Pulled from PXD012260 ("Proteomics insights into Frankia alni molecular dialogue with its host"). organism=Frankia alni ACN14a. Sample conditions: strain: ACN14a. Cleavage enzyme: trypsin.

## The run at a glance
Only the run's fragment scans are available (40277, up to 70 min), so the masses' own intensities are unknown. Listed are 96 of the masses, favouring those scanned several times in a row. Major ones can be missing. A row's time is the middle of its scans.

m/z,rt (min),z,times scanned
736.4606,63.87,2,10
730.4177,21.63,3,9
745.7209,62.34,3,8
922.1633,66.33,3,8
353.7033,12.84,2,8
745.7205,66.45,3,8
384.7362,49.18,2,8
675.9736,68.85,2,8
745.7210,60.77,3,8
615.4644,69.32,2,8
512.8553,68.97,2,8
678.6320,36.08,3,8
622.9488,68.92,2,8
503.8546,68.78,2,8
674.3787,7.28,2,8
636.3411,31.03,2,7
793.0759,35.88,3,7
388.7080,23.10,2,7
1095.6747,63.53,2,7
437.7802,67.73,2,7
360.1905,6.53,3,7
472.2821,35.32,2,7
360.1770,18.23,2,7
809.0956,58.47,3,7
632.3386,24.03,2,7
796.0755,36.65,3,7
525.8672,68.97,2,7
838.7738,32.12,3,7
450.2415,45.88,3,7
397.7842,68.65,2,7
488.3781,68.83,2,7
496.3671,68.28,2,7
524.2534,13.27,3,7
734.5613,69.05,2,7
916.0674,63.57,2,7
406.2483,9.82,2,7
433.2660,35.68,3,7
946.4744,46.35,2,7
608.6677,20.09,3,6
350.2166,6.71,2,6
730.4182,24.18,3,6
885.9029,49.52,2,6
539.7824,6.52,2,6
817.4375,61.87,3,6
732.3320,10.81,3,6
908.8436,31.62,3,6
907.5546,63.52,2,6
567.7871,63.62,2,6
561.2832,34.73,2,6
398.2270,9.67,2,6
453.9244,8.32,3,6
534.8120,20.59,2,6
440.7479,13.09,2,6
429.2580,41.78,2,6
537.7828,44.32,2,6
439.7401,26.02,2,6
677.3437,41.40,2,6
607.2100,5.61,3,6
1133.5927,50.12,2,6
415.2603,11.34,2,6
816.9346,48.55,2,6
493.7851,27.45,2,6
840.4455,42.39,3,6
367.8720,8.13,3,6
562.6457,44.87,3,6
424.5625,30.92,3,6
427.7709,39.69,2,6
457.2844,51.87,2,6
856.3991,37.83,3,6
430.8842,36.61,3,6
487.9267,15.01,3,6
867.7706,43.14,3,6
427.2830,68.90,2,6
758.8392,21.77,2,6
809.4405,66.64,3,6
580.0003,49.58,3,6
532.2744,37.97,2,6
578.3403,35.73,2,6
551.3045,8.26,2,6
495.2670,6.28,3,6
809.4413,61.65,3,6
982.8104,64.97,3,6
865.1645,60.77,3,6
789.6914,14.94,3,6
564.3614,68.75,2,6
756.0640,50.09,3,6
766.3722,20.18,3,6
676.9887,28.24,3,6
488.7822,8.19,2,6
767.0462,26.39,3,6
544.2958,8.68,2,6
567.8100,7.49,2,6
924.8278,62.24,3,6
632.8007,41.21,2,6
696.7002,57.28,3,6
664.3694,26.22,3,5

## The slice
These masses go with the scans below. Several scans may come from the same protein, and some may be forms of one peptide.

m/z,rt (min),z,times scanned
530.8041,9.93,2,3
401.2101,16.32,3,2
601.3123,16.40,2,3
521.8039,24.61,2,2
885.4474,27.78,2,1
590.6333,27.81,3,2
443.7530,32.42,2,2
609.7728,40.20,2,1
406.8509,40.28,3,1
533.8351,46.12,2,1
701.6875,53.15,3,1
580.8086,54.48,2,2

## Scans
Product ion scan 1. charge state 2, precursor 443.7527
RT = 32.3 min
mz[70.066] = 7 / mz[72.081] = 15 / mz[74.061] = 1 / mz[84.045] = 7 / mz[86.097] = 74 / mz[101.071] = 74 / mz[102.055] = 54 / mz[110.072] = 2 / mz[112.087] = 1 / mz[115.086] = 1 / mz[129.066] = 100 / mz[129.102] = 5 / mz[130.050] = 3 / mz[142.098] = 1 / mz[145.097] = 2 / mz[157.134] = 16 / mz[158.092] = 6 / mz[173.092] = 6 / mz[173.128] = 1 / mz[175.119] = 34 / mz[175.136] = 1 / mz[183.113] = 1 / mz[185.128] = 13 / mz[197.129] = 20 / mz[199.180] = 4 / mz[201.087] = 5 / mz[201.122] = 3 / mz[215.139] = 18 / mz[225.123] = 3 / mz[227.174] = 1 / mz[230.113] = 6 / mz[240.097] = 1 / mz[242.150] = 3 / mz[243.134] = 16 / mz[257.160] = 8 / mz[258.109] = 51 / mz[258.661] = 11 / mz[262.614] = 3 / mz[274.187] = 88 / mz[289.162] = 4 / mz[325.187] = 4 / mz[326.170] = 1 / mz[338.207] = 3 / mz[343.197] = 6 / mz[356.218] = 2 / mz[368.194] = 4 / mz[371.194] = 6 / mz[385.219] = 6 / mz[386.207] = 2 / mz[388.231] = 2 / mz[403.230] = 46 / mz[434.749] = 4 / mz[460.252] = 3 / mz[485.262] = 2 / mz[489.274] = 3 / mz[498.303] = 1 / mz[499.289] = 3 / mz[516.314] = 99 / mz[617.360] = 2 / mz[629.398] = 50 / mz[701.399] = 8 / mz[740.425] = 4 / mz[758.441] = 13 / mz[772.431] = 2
Fragment matches: [(72.081, "imm V"), (84.045, "imm E-H2O"), (86.097, "imm L/I"), (101.071, "a2"), (102.055, "imm E"), (112.087, "imm R-NH3"), (129.066, "b2"), (158.092, "y1-NH3"), (173.092, "internal AE-CO"), (175.119, "y1"), (199.180, "internal II-CO"), (201.087, "internal AE"), (215.139, "internal EI-CO"), (225.123, "internal EI-H2O"), (227.174, "internal II"), (230.113, "a3"), (240.097, "b3-H2O"), (243.134, "internal EI"), (257.160, "y2-NH3"), (258.109, "b3"), (258.661, "y4^2"), (274.187, "y2"), (338.207, "internal EII-H2O"), (343.197, "a4"), (356.218, "internal EII"), (371.194, "b4"), (385.219, "y3-H2O"), (386.207, "y3-NH3"), (403.230, "y3"), (434.749, "prec-H2O^2"), (485.262, "internal EIIE"), (498.303, "y4-H2O"), (499.289, "y4-NH3"), (516.314, "y4"), (629.398, "y5"), (740.425, "y6-H2O"), (758.441, "y6")]
Sequence: GAEIIEVR (99%)

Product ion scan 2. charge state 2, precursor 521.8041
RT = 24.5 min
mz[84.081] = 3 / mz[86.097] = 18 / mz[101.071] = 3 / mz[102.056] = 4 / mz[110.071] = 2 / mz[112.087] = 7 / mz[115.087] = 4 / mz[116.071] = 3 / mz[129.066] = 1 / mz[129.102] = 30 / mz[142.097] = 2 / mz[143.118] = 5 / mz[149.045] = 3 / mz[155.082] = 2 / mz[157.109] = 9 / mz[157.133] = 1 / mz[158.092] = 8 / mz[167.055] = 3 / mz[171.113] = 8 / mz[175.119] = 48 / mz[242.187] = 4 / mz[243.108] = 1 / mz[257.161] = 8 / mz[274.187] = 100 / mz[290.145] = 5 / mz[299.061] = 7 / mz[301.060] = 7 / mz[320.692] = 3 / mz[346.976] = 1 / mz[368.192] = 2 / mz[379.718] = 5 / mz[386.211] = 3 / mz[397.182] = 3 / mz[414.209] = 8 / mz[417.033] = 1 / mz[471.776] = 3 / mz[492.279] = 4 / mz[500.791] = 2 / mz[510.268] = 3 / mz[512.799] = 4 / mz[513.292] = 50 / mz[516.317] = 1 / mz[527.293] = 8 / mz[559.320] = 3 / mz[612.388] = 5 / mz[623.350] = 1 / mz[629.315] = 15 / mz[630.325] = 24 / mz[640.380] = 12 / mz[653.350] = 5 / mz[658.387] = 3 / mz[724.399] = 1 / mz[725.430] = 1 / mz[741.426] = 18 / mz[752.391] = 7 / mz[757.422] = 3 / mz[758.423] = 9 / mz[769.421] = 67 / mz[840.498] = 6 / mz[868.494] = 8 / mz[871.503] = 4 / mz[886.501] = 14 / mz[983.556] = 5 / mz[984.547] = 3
Compared with scan 1, this peptide measures about 156.10 Da heavier. The peaks in common include that scan's y1, y2 and y4. Shifted by that mass: scan 1's b3 to 414.209 (b4 here), b4 to 527.293 (b5 here).
Fragment matches: [(86.097, "imm L/I"), (101.071, "internal GA-CO"), (102.056, "imm E"), (112.087, "imm R-NH3"), (129.066, "internal GA"), (157.109, "y1-H2O"), (158.092, "y1-NH3"), (175.119, "y1"), (257.161, "y2-NH3"), (274.187, "y2"), (320.692, "b6^2"), (379.718, "y6^2"), (386.211, "y3-NH3"), (397.182, "b4-NH3"), (414.209, "b4"), (510.268, "b5-NH3"), (512.799, "prec-H2O^2"), (513.292, "prec-NH3^2"), (516.317, "y4"), (527.293, "b5"), (623.350, "b6-NH3"), (640.380, "b6"), (741.426, "y6-NH3"), (752.391, "b7-NH3"), (769.421, "b7"), (840.498, "a8"), (868.494, "b8"), (886.501, "y8")]
Sequence: RGAEIIEVR (99%)

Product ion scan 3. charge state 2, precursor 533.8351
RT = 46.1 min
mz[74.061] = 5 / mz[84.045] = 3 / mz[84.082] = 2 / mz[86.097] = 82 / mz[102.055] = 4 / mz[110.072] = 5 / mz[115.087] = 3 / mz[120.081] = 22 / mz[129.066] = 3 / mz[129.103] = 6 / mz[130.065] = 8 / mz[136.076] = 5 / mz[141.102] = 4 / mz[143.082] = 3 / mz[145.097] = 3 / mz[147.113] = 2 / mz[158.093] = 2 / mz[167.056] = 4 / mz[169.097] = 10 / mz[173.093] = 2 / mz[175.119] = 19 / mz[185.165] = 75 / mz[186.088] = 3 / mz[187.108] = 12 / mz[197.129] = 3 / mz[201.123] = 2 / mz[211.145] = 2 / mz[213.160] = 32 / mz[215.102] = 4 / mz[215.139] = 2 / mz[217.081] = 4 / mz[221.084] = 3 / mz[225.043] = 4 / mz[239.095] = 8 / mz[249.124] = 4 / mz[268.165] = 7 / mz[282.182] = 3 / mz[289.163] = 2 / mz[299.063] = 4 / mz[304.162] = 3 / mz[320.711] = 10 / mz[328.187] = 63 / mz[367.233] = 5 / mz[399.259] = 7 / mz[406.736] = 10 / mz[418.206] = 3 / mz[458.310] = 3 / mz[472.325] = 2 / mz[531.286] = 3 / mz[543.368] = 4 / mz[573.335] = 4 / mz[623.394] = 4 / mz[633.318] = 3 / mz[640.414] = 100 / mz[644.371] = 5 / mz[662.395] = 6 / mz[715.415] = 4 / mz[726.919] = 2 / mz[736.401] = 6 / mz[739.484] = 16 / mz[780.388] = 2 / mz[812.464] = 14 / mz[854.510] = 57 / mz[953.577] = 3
Fragment matches: [(86.097, "imm L/I"), (141.102, "internal PA-CO"), (158.093, "y1-NH3"), (169.097, "internal PA"), (175.119, "y1"), (185.165, "a2"), (187.108, "internal VD-CO"), (197.129, "internal VP"), (213.160, "b2"), (215.102, "internal VD"), (268.165, "internal VPA"), (320.711, "y6^2"), (328.187, "b3"), (367.233, "internal VPAV"), (472.325, "y4"), (623.394, "y6-NH3"), (640.414, "y6"), (739.484, "y7"), (854.510, "y8"), (953.577, "y9")]
Sequence: LVDVPAVVVR (99%)
Another precursor seems to contribute: AALPALIEGGR, 2+, precursor 534.31. Ions: b2 143.082, y3 289.163, y4 418.206, y5 531.286, y6 644.371, y7 715.415, y8 812.464

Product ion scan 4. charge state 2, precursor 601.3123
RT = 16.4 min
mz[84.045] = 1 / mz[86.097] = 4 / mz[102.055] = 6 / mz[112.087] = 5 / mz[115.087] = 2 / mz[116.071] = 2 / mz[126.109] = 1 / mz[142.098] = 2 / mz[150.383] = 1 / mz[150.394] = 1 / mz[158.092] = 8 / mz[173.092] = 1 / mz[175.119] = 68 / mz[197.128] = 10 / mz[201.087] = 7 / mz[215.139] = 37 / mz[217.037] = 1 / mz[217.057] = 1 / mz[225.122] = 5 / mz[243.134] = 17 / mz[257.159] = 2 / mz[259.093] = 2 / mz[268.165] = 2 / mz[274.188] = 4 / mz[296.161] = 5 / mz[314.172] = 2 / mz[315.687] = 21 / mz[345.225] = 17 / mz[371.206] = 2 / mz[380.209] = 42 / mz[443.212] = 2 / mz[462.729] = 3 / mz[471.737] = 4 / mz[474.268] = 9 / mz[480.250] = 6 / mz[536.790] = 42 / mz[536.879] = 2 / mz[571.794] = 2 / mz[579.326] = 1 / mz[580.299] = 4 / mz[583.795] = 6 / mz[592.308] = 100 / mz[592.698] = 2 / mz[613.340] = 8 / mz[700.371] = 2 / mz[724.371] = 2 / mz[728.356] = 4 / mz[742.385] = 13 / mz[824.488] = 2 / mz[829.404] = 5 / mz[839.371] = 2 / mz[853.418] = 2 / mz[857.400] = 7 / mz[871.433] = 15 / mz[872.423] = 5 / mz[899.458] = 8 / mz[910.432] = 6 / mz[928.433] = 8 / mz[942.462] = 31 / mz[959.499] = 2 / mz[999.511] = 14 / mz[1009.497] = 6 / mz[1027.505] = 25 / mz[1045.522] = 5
Fragment matches: [(84.045, "imm E-H2O"), (86.097, "imm L/I"), (102.055, "a1"), (112.087, "imm R-NH3"), (158.092, "y1-NH3"), (173.092, "internal AE-CO"), (175.119, "y1"), (201.087, "internal AE"), (215.139, "a2"), (225.122, "b2-H2O"), (243.134, "b2"), (257.159, "y2-NH3"), (259.093, "internal EE"), (274.188, "y2"), (296.161, "b3-H2O"), (314.172, "b3"), (315.687, "y5^2"), (345.225, "y3"), (371.206, "y6-H2O^2"), (380.209, "y6^2"), (443.212, "b4"), (471.737, "y8-NH3^2"), (474.268, "y4"), (480.250, "y8^2"), (536.790, "y9^2"), (592.308, "prec-H2O^2"), (613.340, "y5-NH3"), (728.356, "b6"), (742.385, "y6-NH3"), (829.404, "a7"), (857.400, "b7"), (871.433, "y7-NH3"), (910.432, "b8-H2O"), (928.433, "b8"), (942.462, "y8-NH3"), (959.499, "y8"), (999.511, "a9"), (1009.497, "b9-H2O"), (1027.505, "b9")]
Sequence: ELAEEREAVR (99%)

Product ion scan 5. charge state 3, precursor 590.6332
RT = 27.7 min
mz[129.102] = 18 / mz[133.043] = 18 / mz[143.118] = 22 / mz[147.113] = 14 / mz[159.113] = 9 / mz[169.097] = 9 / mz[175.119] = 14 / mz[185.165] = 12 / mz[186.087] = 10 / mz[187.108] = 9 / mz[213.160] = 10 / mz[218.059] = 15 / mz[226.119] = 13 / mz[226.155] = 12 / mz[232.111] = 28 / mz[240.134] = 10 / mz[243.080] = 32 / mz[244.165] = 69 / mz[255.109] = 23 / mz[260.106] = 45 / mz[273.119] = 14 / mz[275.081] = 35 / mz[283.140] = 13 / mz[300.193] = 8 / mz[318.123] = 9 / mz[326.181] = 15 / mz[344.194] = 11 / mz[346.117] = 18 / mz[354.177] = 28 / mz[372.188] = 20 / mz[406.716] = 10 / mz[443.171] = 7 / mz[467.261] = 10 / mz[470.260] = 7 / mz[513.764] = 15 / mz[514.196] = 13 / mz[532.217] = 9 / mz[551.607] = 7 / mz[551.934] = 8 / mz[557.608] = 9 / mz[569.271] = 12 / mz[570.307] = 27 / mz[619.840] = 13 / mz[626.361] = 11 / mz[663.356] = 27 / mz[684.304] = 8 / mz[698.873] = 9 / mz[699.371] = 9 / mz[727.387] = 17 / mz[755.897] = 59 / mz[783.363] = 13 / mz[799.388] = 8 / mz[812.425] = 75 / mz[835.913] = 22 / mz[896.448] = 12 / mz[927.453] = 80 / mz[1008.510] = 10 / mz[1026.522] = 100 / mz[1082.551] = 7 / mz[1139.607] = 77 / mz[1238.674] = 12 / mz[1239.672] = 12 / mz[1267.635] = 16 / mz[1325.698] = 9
Fragment matches: [(129.102, "y1-H2O"), (133.043, "imm C(cam)"), (147.113, "y1"), (185.165, "internal VI-CO"), (186.087, "internal GGA"), (187.108, "y3^2"), (213.160, "internal VI"), (218.059, "internal C[+57.0215]G"), (226.155, "y2-H2O"), (232.111, "a2"), (244.165, "y2"), (260.106, "b2"), (273.119, "internal GGAS"), (275.081, "internal C[+57.0215]GG"), (300.193, "internal SVI"), (346.117, "internal C[+57.0215]GGA"), (406.716, "y7^2"), (470.260, "y4"), (513.764, "y9^2"), (532.217, "b6"), (557.608, "y16^3"), (570.307, "y10^2"), (619.840, "y11^2"), (626.361, "y5"), (663.356, "y12^2"), (698.873, "y13^2"), (699.371, "y13^2 13C"), (727.387, "y14^2"), (755.897, "y15^2"), (812.425, "y7"), (835.913, "y16^2"), (927.453, "y8"), (1008.510, "y9-H2O"), (1026.522, "y9"), (1139.607, "y10"), (1238.674, "y11"), (1239.672, "y11 13C"), (1325.698, "y12")]
Sequence: VC[+57.0215]GGASVIVDGERPEPK (99%)

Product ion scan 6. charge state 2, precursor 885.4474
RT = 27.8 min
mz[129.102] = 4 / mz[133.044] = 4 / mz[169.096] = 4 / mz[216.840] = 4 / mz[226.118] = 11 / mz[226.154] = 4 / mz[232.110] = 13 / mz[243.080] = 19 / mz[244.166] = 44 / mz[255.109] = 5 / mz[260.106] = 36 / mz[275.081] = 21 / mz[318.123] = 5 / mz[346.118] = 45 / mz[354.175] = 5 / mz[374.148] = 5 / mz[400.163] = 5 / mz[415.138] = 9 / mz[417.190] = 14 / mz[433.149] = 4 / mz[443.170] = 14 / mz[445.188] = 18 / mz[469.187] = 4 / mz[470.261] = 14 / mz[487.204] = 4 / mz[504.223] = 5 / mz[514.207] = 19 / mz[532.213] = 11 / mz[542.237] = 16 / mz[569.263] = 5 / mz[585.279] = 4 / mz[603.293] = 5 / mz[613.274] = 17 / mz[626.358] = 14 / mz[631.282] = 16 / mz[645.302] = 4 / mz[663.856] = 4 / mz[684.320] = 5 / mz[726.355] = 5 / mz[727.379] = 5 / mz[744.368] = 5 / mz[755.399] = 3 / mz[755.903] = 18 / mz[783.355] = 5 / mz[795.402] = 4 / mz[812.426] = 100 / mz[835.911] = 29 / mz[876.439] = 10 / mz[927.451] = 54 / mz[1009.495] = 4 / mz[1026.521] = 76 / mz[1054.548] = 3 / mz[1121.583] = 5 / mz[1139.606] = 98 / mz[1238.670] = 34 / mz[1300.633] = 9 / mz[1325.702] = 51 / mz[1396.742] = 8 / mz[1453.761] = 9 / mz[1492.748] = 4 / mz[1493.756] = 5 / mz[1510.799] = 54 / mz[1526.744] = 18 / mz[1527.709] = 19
Same neutral mass as scan 5, at another charge and at about the same time. Recurring here: scan 5's y8, y9, y10, y11, y12, y14^2, y15^2 and y16^2.
Fragment matches: [(129.102, "y1-H2O"), (133.044, "imm C(cam)"), (226.154, "y2-H2O"), (232.110, "a2"), (244.166, "y2"), (260.106, "b2"), (275.081, "internal C[+57.0215]GG"), (346.118, "internal C[+57.0215]GGA"), (374.148, "b4"), (417.190, "a5"), (445.188, "b5"), (470.261, "y4"), (504.223, "a6"), (514.207, "b6-H2O"), (532.213, "b6"), (603.293, "a7"), (613.274, "b7-H2O"), (626.358, "y5"), (631.282, "b7"), (726.355, "b8-H2O"), (727.379, "y14^2"), (744.368, "b8"), (755.399, "y6"), (755.903, "y15^2"), (795.402, "y7-NH3"), (812.426, "y7"), (835.911, "y16^2"), (876.439, "prec-H2O^2"), (927.451, "y8"), (1009.495, "y9-NH3"), (1026.521, "y9"), (1121.583, "y10-H2O"), (1139.606, "y10"), (1238.670, "y11"), (1300.633, "b13"), (1325.702, "y12"), (1396.742, "y13"), (1453.761, "y14"), (1493.756, "y15-NH3"), (1510.799, "y15"), (1526.744, "b15")]
Sequence: VC[+57.0215]GGASVIVDGERPEPK (99%)

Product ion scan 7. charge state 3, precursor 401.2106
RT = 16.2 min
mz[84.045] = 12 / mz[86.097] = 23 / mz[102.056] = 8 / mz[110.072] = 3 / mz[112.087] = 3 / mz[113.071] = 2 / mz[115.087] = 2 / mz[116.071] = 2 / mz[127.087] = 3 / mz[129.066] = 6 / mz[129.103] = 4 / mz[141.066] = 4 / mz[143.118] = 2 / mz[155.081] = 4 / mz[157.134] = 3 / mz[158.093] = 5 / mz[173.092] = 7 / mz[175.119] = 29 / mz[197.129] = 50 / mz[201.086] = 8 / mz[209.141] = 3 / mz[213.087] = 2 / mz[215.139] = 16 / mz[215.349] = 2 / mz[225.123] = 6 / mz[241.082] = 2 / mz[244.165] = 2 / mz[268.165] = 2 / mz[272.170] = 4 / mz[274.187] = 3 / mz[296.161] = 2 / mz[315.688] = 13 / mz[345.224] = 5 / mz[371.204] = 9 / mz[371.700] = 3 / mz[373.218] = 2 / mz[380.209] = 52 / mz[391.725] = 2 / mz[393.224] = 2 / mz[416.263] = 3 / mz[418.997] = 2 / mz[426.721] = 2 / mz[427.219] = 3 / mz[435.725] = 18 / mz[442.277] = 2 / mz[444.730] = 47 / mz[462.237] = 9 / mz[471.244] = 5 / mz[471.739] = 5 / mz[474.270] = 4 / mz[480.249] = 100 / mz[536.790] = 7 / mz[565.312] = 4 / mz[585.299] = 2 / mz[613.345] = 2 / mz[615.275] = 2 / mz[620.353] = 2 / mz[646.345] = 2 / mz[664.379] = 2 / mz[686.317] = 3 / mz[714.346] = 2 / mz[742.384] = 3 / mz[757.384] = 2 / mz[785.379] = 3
The same neutral mass as scan 4, at another charge and at about the same time. Shared peaks include that scan's y1, y2, y3, y4, y5^2, y6^2, y8^2 and y9^2.
Fragment matches: [(84.045, "imm E-H2O"), (86.097, "imm L/I"), (102.056, "a1"), (112.087, "imm R-NH3"), (158.093, "y1-NH3"), (173.092, "internal AE-CO"), (175.119, "y1"), (201.086, "internal AE"), (215.139, "a2"), (225.123, "b2-H2O"), (274.187, "y2"), (296.161, "b3-H2O"), (315.688, "y5^2"), (345.224, "y3"), (371.204, "y6-H2O^2"), (371.700, "y6-NH3^2"), (380.209, "y6^2"), (435.725, "y7-H2O^2"), (444.730, "y7^2"), (471.244, "y8-H2O^2"), (471.739, "y8-NH3^2"), (474.270, "y4"), (480.249, "y8^2"), (536.790, "y9^2"), (613.345, "y5-NH3"), (742.384, "y6-NH3")]
Sequence: ELAEEREAVR (99%)

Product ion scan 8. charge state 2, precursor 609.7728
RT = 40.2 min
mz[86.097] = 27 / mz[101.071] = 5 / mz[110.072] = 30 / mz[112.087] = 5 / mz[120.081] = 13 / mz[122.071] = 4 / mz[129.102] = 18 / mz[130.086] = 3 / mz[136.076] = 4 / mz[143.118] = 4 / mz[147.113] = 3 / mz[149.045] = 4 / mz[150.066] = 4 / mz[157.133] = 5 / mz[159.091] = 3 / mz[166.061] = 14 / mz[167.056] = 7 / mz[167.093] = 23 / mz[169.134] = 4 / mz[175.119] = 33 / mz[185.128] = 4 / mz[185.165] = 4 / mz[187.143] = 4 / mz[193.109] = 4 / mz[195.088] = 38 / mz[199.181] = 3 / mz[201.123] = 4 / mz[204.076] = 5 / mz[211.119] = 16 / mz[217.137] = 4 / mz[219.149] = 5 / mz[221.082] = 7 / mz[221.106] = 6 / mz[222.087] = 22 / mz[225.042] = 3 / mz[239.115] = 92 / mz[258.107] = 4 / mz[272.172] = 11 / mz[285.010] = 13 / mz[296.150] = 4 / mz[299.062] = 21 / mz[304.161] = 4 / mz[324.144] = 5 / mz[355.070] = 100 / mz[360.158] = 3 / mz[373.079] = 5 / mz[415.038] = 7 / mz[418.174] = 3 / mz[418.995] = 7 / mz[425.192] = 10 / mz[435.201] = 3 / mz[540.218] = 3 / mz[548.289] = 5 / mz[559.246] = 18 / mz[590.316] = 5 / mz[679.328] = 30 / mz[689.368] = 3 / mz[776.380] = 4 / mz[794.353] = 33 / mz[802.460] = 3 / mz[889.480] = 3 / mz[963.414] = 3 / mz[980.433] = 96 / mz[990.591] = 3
Fragment matches: [(86.097, "imm L/I"), (110.072, "imm H"), (112.087, "imm R-NH3"), (159.091, "imm W"), (175.119, "y1"), (211.119, "a2"), (221.106, "b2-H2O"), (239.115, "b2"), (296.150, "internal HW-CO"), (304.161, "y2"), (324.144, "internal HW"), (360.158, "internal DML"), (418.174, "y3-NH3"), (425.192, "b3"), (435.201, "y3"), (540.218, "b4"), (548.289, "y4"), (559.246, "y8^2"), (679.328, "y5"), (794.353, "y6"), (963.414, "y7-NH3"), (980.433, "y7")]
Sequence: THWDMLMER (99%)

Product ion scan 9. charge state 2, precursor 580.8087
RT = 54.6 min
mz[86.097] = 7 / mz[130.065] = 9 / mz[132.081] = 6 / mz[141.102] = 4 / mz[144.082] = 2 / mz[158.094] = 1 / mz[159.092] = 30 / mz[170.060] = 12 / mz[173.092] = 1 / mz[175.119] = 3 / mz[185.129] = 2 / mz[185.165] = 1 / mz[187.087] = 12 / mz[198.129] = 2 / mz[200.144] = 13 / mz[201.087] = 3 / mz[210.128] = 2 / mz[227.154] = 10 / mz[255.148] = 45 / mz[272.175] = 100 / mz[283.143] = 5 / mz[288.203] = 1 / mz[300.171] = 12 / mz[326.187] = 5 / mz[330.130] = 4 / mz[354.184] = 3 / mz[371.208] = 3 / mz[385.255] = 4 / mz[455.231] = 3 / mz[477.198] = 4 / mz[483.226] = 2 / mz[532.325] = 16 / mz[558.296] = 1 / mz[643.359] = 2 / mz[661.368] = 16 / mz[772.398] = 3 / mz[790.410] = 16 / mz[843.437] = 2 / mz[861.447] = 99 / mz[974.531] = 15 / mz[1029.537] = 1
Fragment matches: [(86.097, "imm L/I"), (158.094, "y1-NH3"), (159.092, "imm W"), (173.092, "internal AE-CO"), (175.119, "y1"), (185.129, "internal IA"), (201.087, "internal AE"), (255.148, "y2-NH3"), (272.175, "y2"), (300.171, "b2"), (330.130, "internal AEE"), (371.208, "b3"), (385.255, "y3"), (477.198, "internal AEEF"), (532.325, "y4"), (643.359, "y5-H2O"), (661.368, "y5"), (772.398, "y6-H2O"), (790.410, "y6"), (843.437, "y7-H2O"), (861.447, "y7"), (974.531, "y8")]
Sequence: WIAEEFIPR (99%)

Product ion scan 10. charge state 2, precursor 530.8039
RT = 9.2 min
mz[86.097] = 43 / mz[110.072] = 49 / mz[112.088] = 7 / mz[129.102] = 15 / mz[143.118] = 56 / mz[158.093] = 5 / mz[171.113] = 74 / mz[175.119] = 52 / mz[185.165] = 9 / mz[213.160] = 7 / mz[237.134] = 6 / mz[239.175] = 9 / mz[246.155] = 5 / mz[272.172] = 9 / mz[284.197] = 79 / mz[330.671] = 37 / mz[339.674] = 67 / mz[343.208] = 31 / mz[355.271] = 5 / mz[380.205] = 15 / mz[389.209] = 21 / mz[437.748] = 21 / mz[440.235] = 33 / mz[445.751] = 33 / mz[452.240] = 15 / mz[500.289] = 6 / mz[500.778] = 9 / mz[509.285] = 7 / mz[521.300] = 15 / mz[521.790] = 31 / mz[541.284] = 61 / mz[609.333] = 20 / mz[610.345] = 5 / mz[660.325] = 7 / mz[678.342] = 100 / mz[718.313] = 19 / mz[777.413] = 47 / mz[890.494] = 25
Fragment matches: [(86.097, "imm L/I"), (110.072, "imm H"), (112.088, "imm R-NH3"), (143.118, "a2"), (158.093, "y1-NH3"), (171.113, "b2"), (175.119, "y1"), (185.165, "internal VL-CO"), (213.160, "internal VL"), (237.134, "internal VH"), (246.155, "y2"), (284.197, "b3"), (330.671, "y6-H2O^2"), (339.674, "y6^2"), (380.205, "y7-H2O^2"), (389.209, "y7^2"), (440.235, "y4"), (445.751, "y8^2"), (541.284, "y5"), (678.342, "y6"), (777.413, "y7"), (890.494, "y8")]
Sequence: AVLVHTGHAR (99%)

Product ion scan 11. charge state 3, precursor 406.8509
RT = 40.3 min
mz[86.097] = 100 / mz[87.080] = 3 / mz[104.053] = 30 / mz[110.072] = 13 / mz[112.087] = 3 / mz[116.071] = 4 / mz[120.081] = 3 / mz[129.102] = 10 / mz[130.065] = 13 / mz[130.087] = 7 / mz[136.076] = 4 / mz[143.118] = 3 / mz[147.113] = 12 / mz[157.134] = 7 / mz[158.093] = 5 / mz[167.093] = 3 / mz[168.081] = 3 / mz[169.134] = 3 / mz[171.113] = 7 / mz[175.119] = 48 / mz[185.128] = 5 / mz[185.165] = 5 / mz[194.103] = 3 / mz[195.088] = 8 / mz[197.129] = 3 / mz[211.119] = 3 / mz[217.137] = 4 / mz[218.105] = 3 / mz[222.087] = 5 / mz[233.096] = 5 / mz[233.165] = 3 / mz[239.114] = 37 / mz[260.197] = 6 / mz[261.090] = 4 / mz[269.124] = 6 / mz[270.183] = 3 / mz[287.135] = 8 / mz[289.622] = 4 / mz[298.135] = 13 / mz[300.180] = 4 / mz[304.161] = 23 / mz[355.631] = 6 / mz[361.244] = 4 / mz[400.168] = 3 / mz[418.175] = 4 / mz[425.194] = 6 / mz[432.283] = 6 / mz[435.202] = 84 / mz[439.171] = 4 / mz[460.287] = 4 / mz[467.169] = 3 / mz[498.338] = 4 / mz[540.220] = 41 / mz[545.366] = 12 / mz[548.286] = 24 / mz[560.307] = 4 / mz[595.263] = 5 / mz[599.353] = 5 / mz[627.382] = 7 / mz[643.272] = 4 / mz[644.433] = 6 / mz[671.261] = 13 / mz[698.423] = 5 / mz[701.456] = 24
Same neutral mass as scan 8, in a different charge state and at about the same time. Shared peaks include that scan's b2, b3, b4, y1, y2, y3 and y4.
Fragment matches: [(86.097, "imm L/I"), (104.053, "imm M"), (110.072, "imm H"), (112.087, "imm R-NH3"), (158.093, "y1-NH3"), (175.119, "y1"), (211.119, "a2"), (218.105, "y3^2"), (233.096, "internal ME-CO"), (239.114, "b2"), (261.090, "internal ME"), (287.135, "y2-NH3"), (304.161, "y2"), (418.175, "y3-NH3"), (425.194, "b3"), (435.202, "y3"), (439.171, "internal HWD"), (540.220, "b4"), (548.286, "y4"), (671.261, "b5")]
Sequence: THWDMLMER (99%)
Another precursor seems to contribute: LGVLATIK, 2+, precursor 407.77. Ions: y1 147.113, b2 171.113, y2 260.197, b3 270.183, y3 361.244, y4 432.283, y5 545.366, y6 644.433, y7 701.456

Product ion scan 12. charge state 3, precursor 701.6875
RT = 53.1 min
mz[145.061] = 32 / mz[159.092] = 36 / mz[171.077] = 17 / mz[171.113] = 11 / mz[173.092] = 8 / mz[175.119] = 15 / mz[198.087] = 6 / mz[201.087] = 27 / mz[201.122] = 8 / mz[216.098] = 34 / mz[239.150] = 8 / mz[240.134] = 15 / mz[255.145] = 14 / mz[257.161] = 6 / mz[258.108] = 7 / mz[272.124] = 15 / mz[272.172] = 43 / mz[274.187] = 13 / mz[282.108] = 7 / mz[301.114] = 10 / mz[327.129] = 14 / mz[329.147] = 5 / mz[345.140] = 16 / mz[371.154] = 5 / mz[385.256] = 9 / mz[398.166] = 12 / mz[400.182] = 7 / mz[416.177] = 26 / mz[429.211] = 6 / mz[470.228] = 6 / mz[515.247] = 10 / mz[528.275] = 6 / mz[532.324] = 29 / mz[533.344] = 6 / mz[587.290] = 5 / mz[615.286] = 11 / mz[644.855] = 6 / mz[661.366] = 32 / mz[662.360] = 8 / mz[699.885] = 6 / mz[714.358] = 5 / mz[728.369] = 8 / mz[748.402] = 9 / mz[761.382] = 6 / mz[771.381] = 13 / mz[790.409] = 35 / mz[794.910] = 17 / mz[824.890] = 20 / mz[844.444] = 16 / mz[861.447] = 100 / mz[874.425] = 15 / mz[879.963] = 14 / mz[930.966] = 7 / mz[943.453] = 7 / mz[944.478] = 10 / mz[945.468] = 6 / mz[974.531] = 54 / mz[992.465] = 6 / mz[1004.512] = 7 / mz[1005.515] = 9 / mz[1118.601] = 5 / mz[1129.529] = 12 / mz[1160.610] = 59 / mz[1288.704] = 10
Compared with scan 9, the neutral mass is about 942.44 Da heavier. Shared peaks include scan 9's y1, y2, y3, y4, y5, y6, y7 and y8.
Fragment matches: [(145.061, "b2"), (159.092, "imm W"), (171.113, "internal AV"), (173.092, "internal AE-CO"), (175.119, "y1"), (198.087, "b3-H2O"), (201.087, "internal AE"), (216.098, "b3"), (255.145, "y2-NH3"), (257.161, "internal QK"), (258.108, "internal GAE"), (272.124, "internal AEA"), (272.172, "y2"), (301.114, "internal GDQ"), (327.129, "b4-H2O"), (329.147, "internal GAEA"), (345.140, "b4"), (385.256, "y3"), (398.166, "b5-H2O"), (400.182, "internal VGDQ"), (416.177, "b5"), (429.211, "internal GDQK"), (515.247, "b6"), (532.324, "y4"), (644.855, "y10^2"), (661.366, "y5"), (699.885, "y11-H2O^2"), (790.409, "y6"), (794.910, "y13^2"), (844.444, "y14^2"), (861.447, "y7"), (879.963, "y15^2"), (943.453, "b10"), (944.478, "y16^2"), (974.531, "y8"), (1129.529, "b11"), (1160.610, "y9"), (1288.704, "y10")]
Sequence: SGAEAVGDQKWIAEEFIPR (99%)

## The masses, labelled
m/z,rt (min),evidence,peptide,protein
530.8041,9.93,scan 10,AVLVHTGHAR,Metal-dependent hydrolase (Q0RHB8)
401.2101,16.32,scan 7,ELAEEREAVR,mdh
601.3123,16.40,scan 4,ELAEEREAVR,mdh
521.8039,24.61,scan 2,RGAEIIEVR,mdh
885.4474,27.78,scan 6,VC[+57.0215]GGASVIVDGERPEPK,rbpA
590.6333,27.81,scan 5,VC[+57.0215]GGASVIVDGERPEPK,rbpA
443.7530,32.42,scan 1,GAEIIEVR,mdh
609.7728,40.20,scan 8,THWDMLMER,rbpA
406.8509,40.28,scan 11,THWDMLMER,rbpA
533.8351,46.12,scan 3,LVDVPAVVVR,Metal-dependent hydrolase (Q0RHB8)
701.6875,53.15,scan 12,SGAEAVGDQKWIAEEFIPR,mdh
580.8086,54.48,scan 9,WIAEEFIPR,mdh

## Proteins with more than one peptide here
- Scans 1, 2, 4, 7, 9 and 12: 5 peptides of Malate dehydrogenase (mdh, Q0RE66). These scans cover residues 205-223, 227-235 and 315-324 of its 329 residues.
- Scans 3 and 10: 2 peptides of Metal-dependent hydrolase (FRAAL4470, Q0RHB8). These scans cover residues 85-94 and 116-125 of its 223 residues.
- Scans 5, 6, 8 and 11: 2 peptides of RNA polymerase-binding protein RbpA (rbpA, Q0RJ98). These scans cover residues 45-61 and 68-76 of its 103 residues.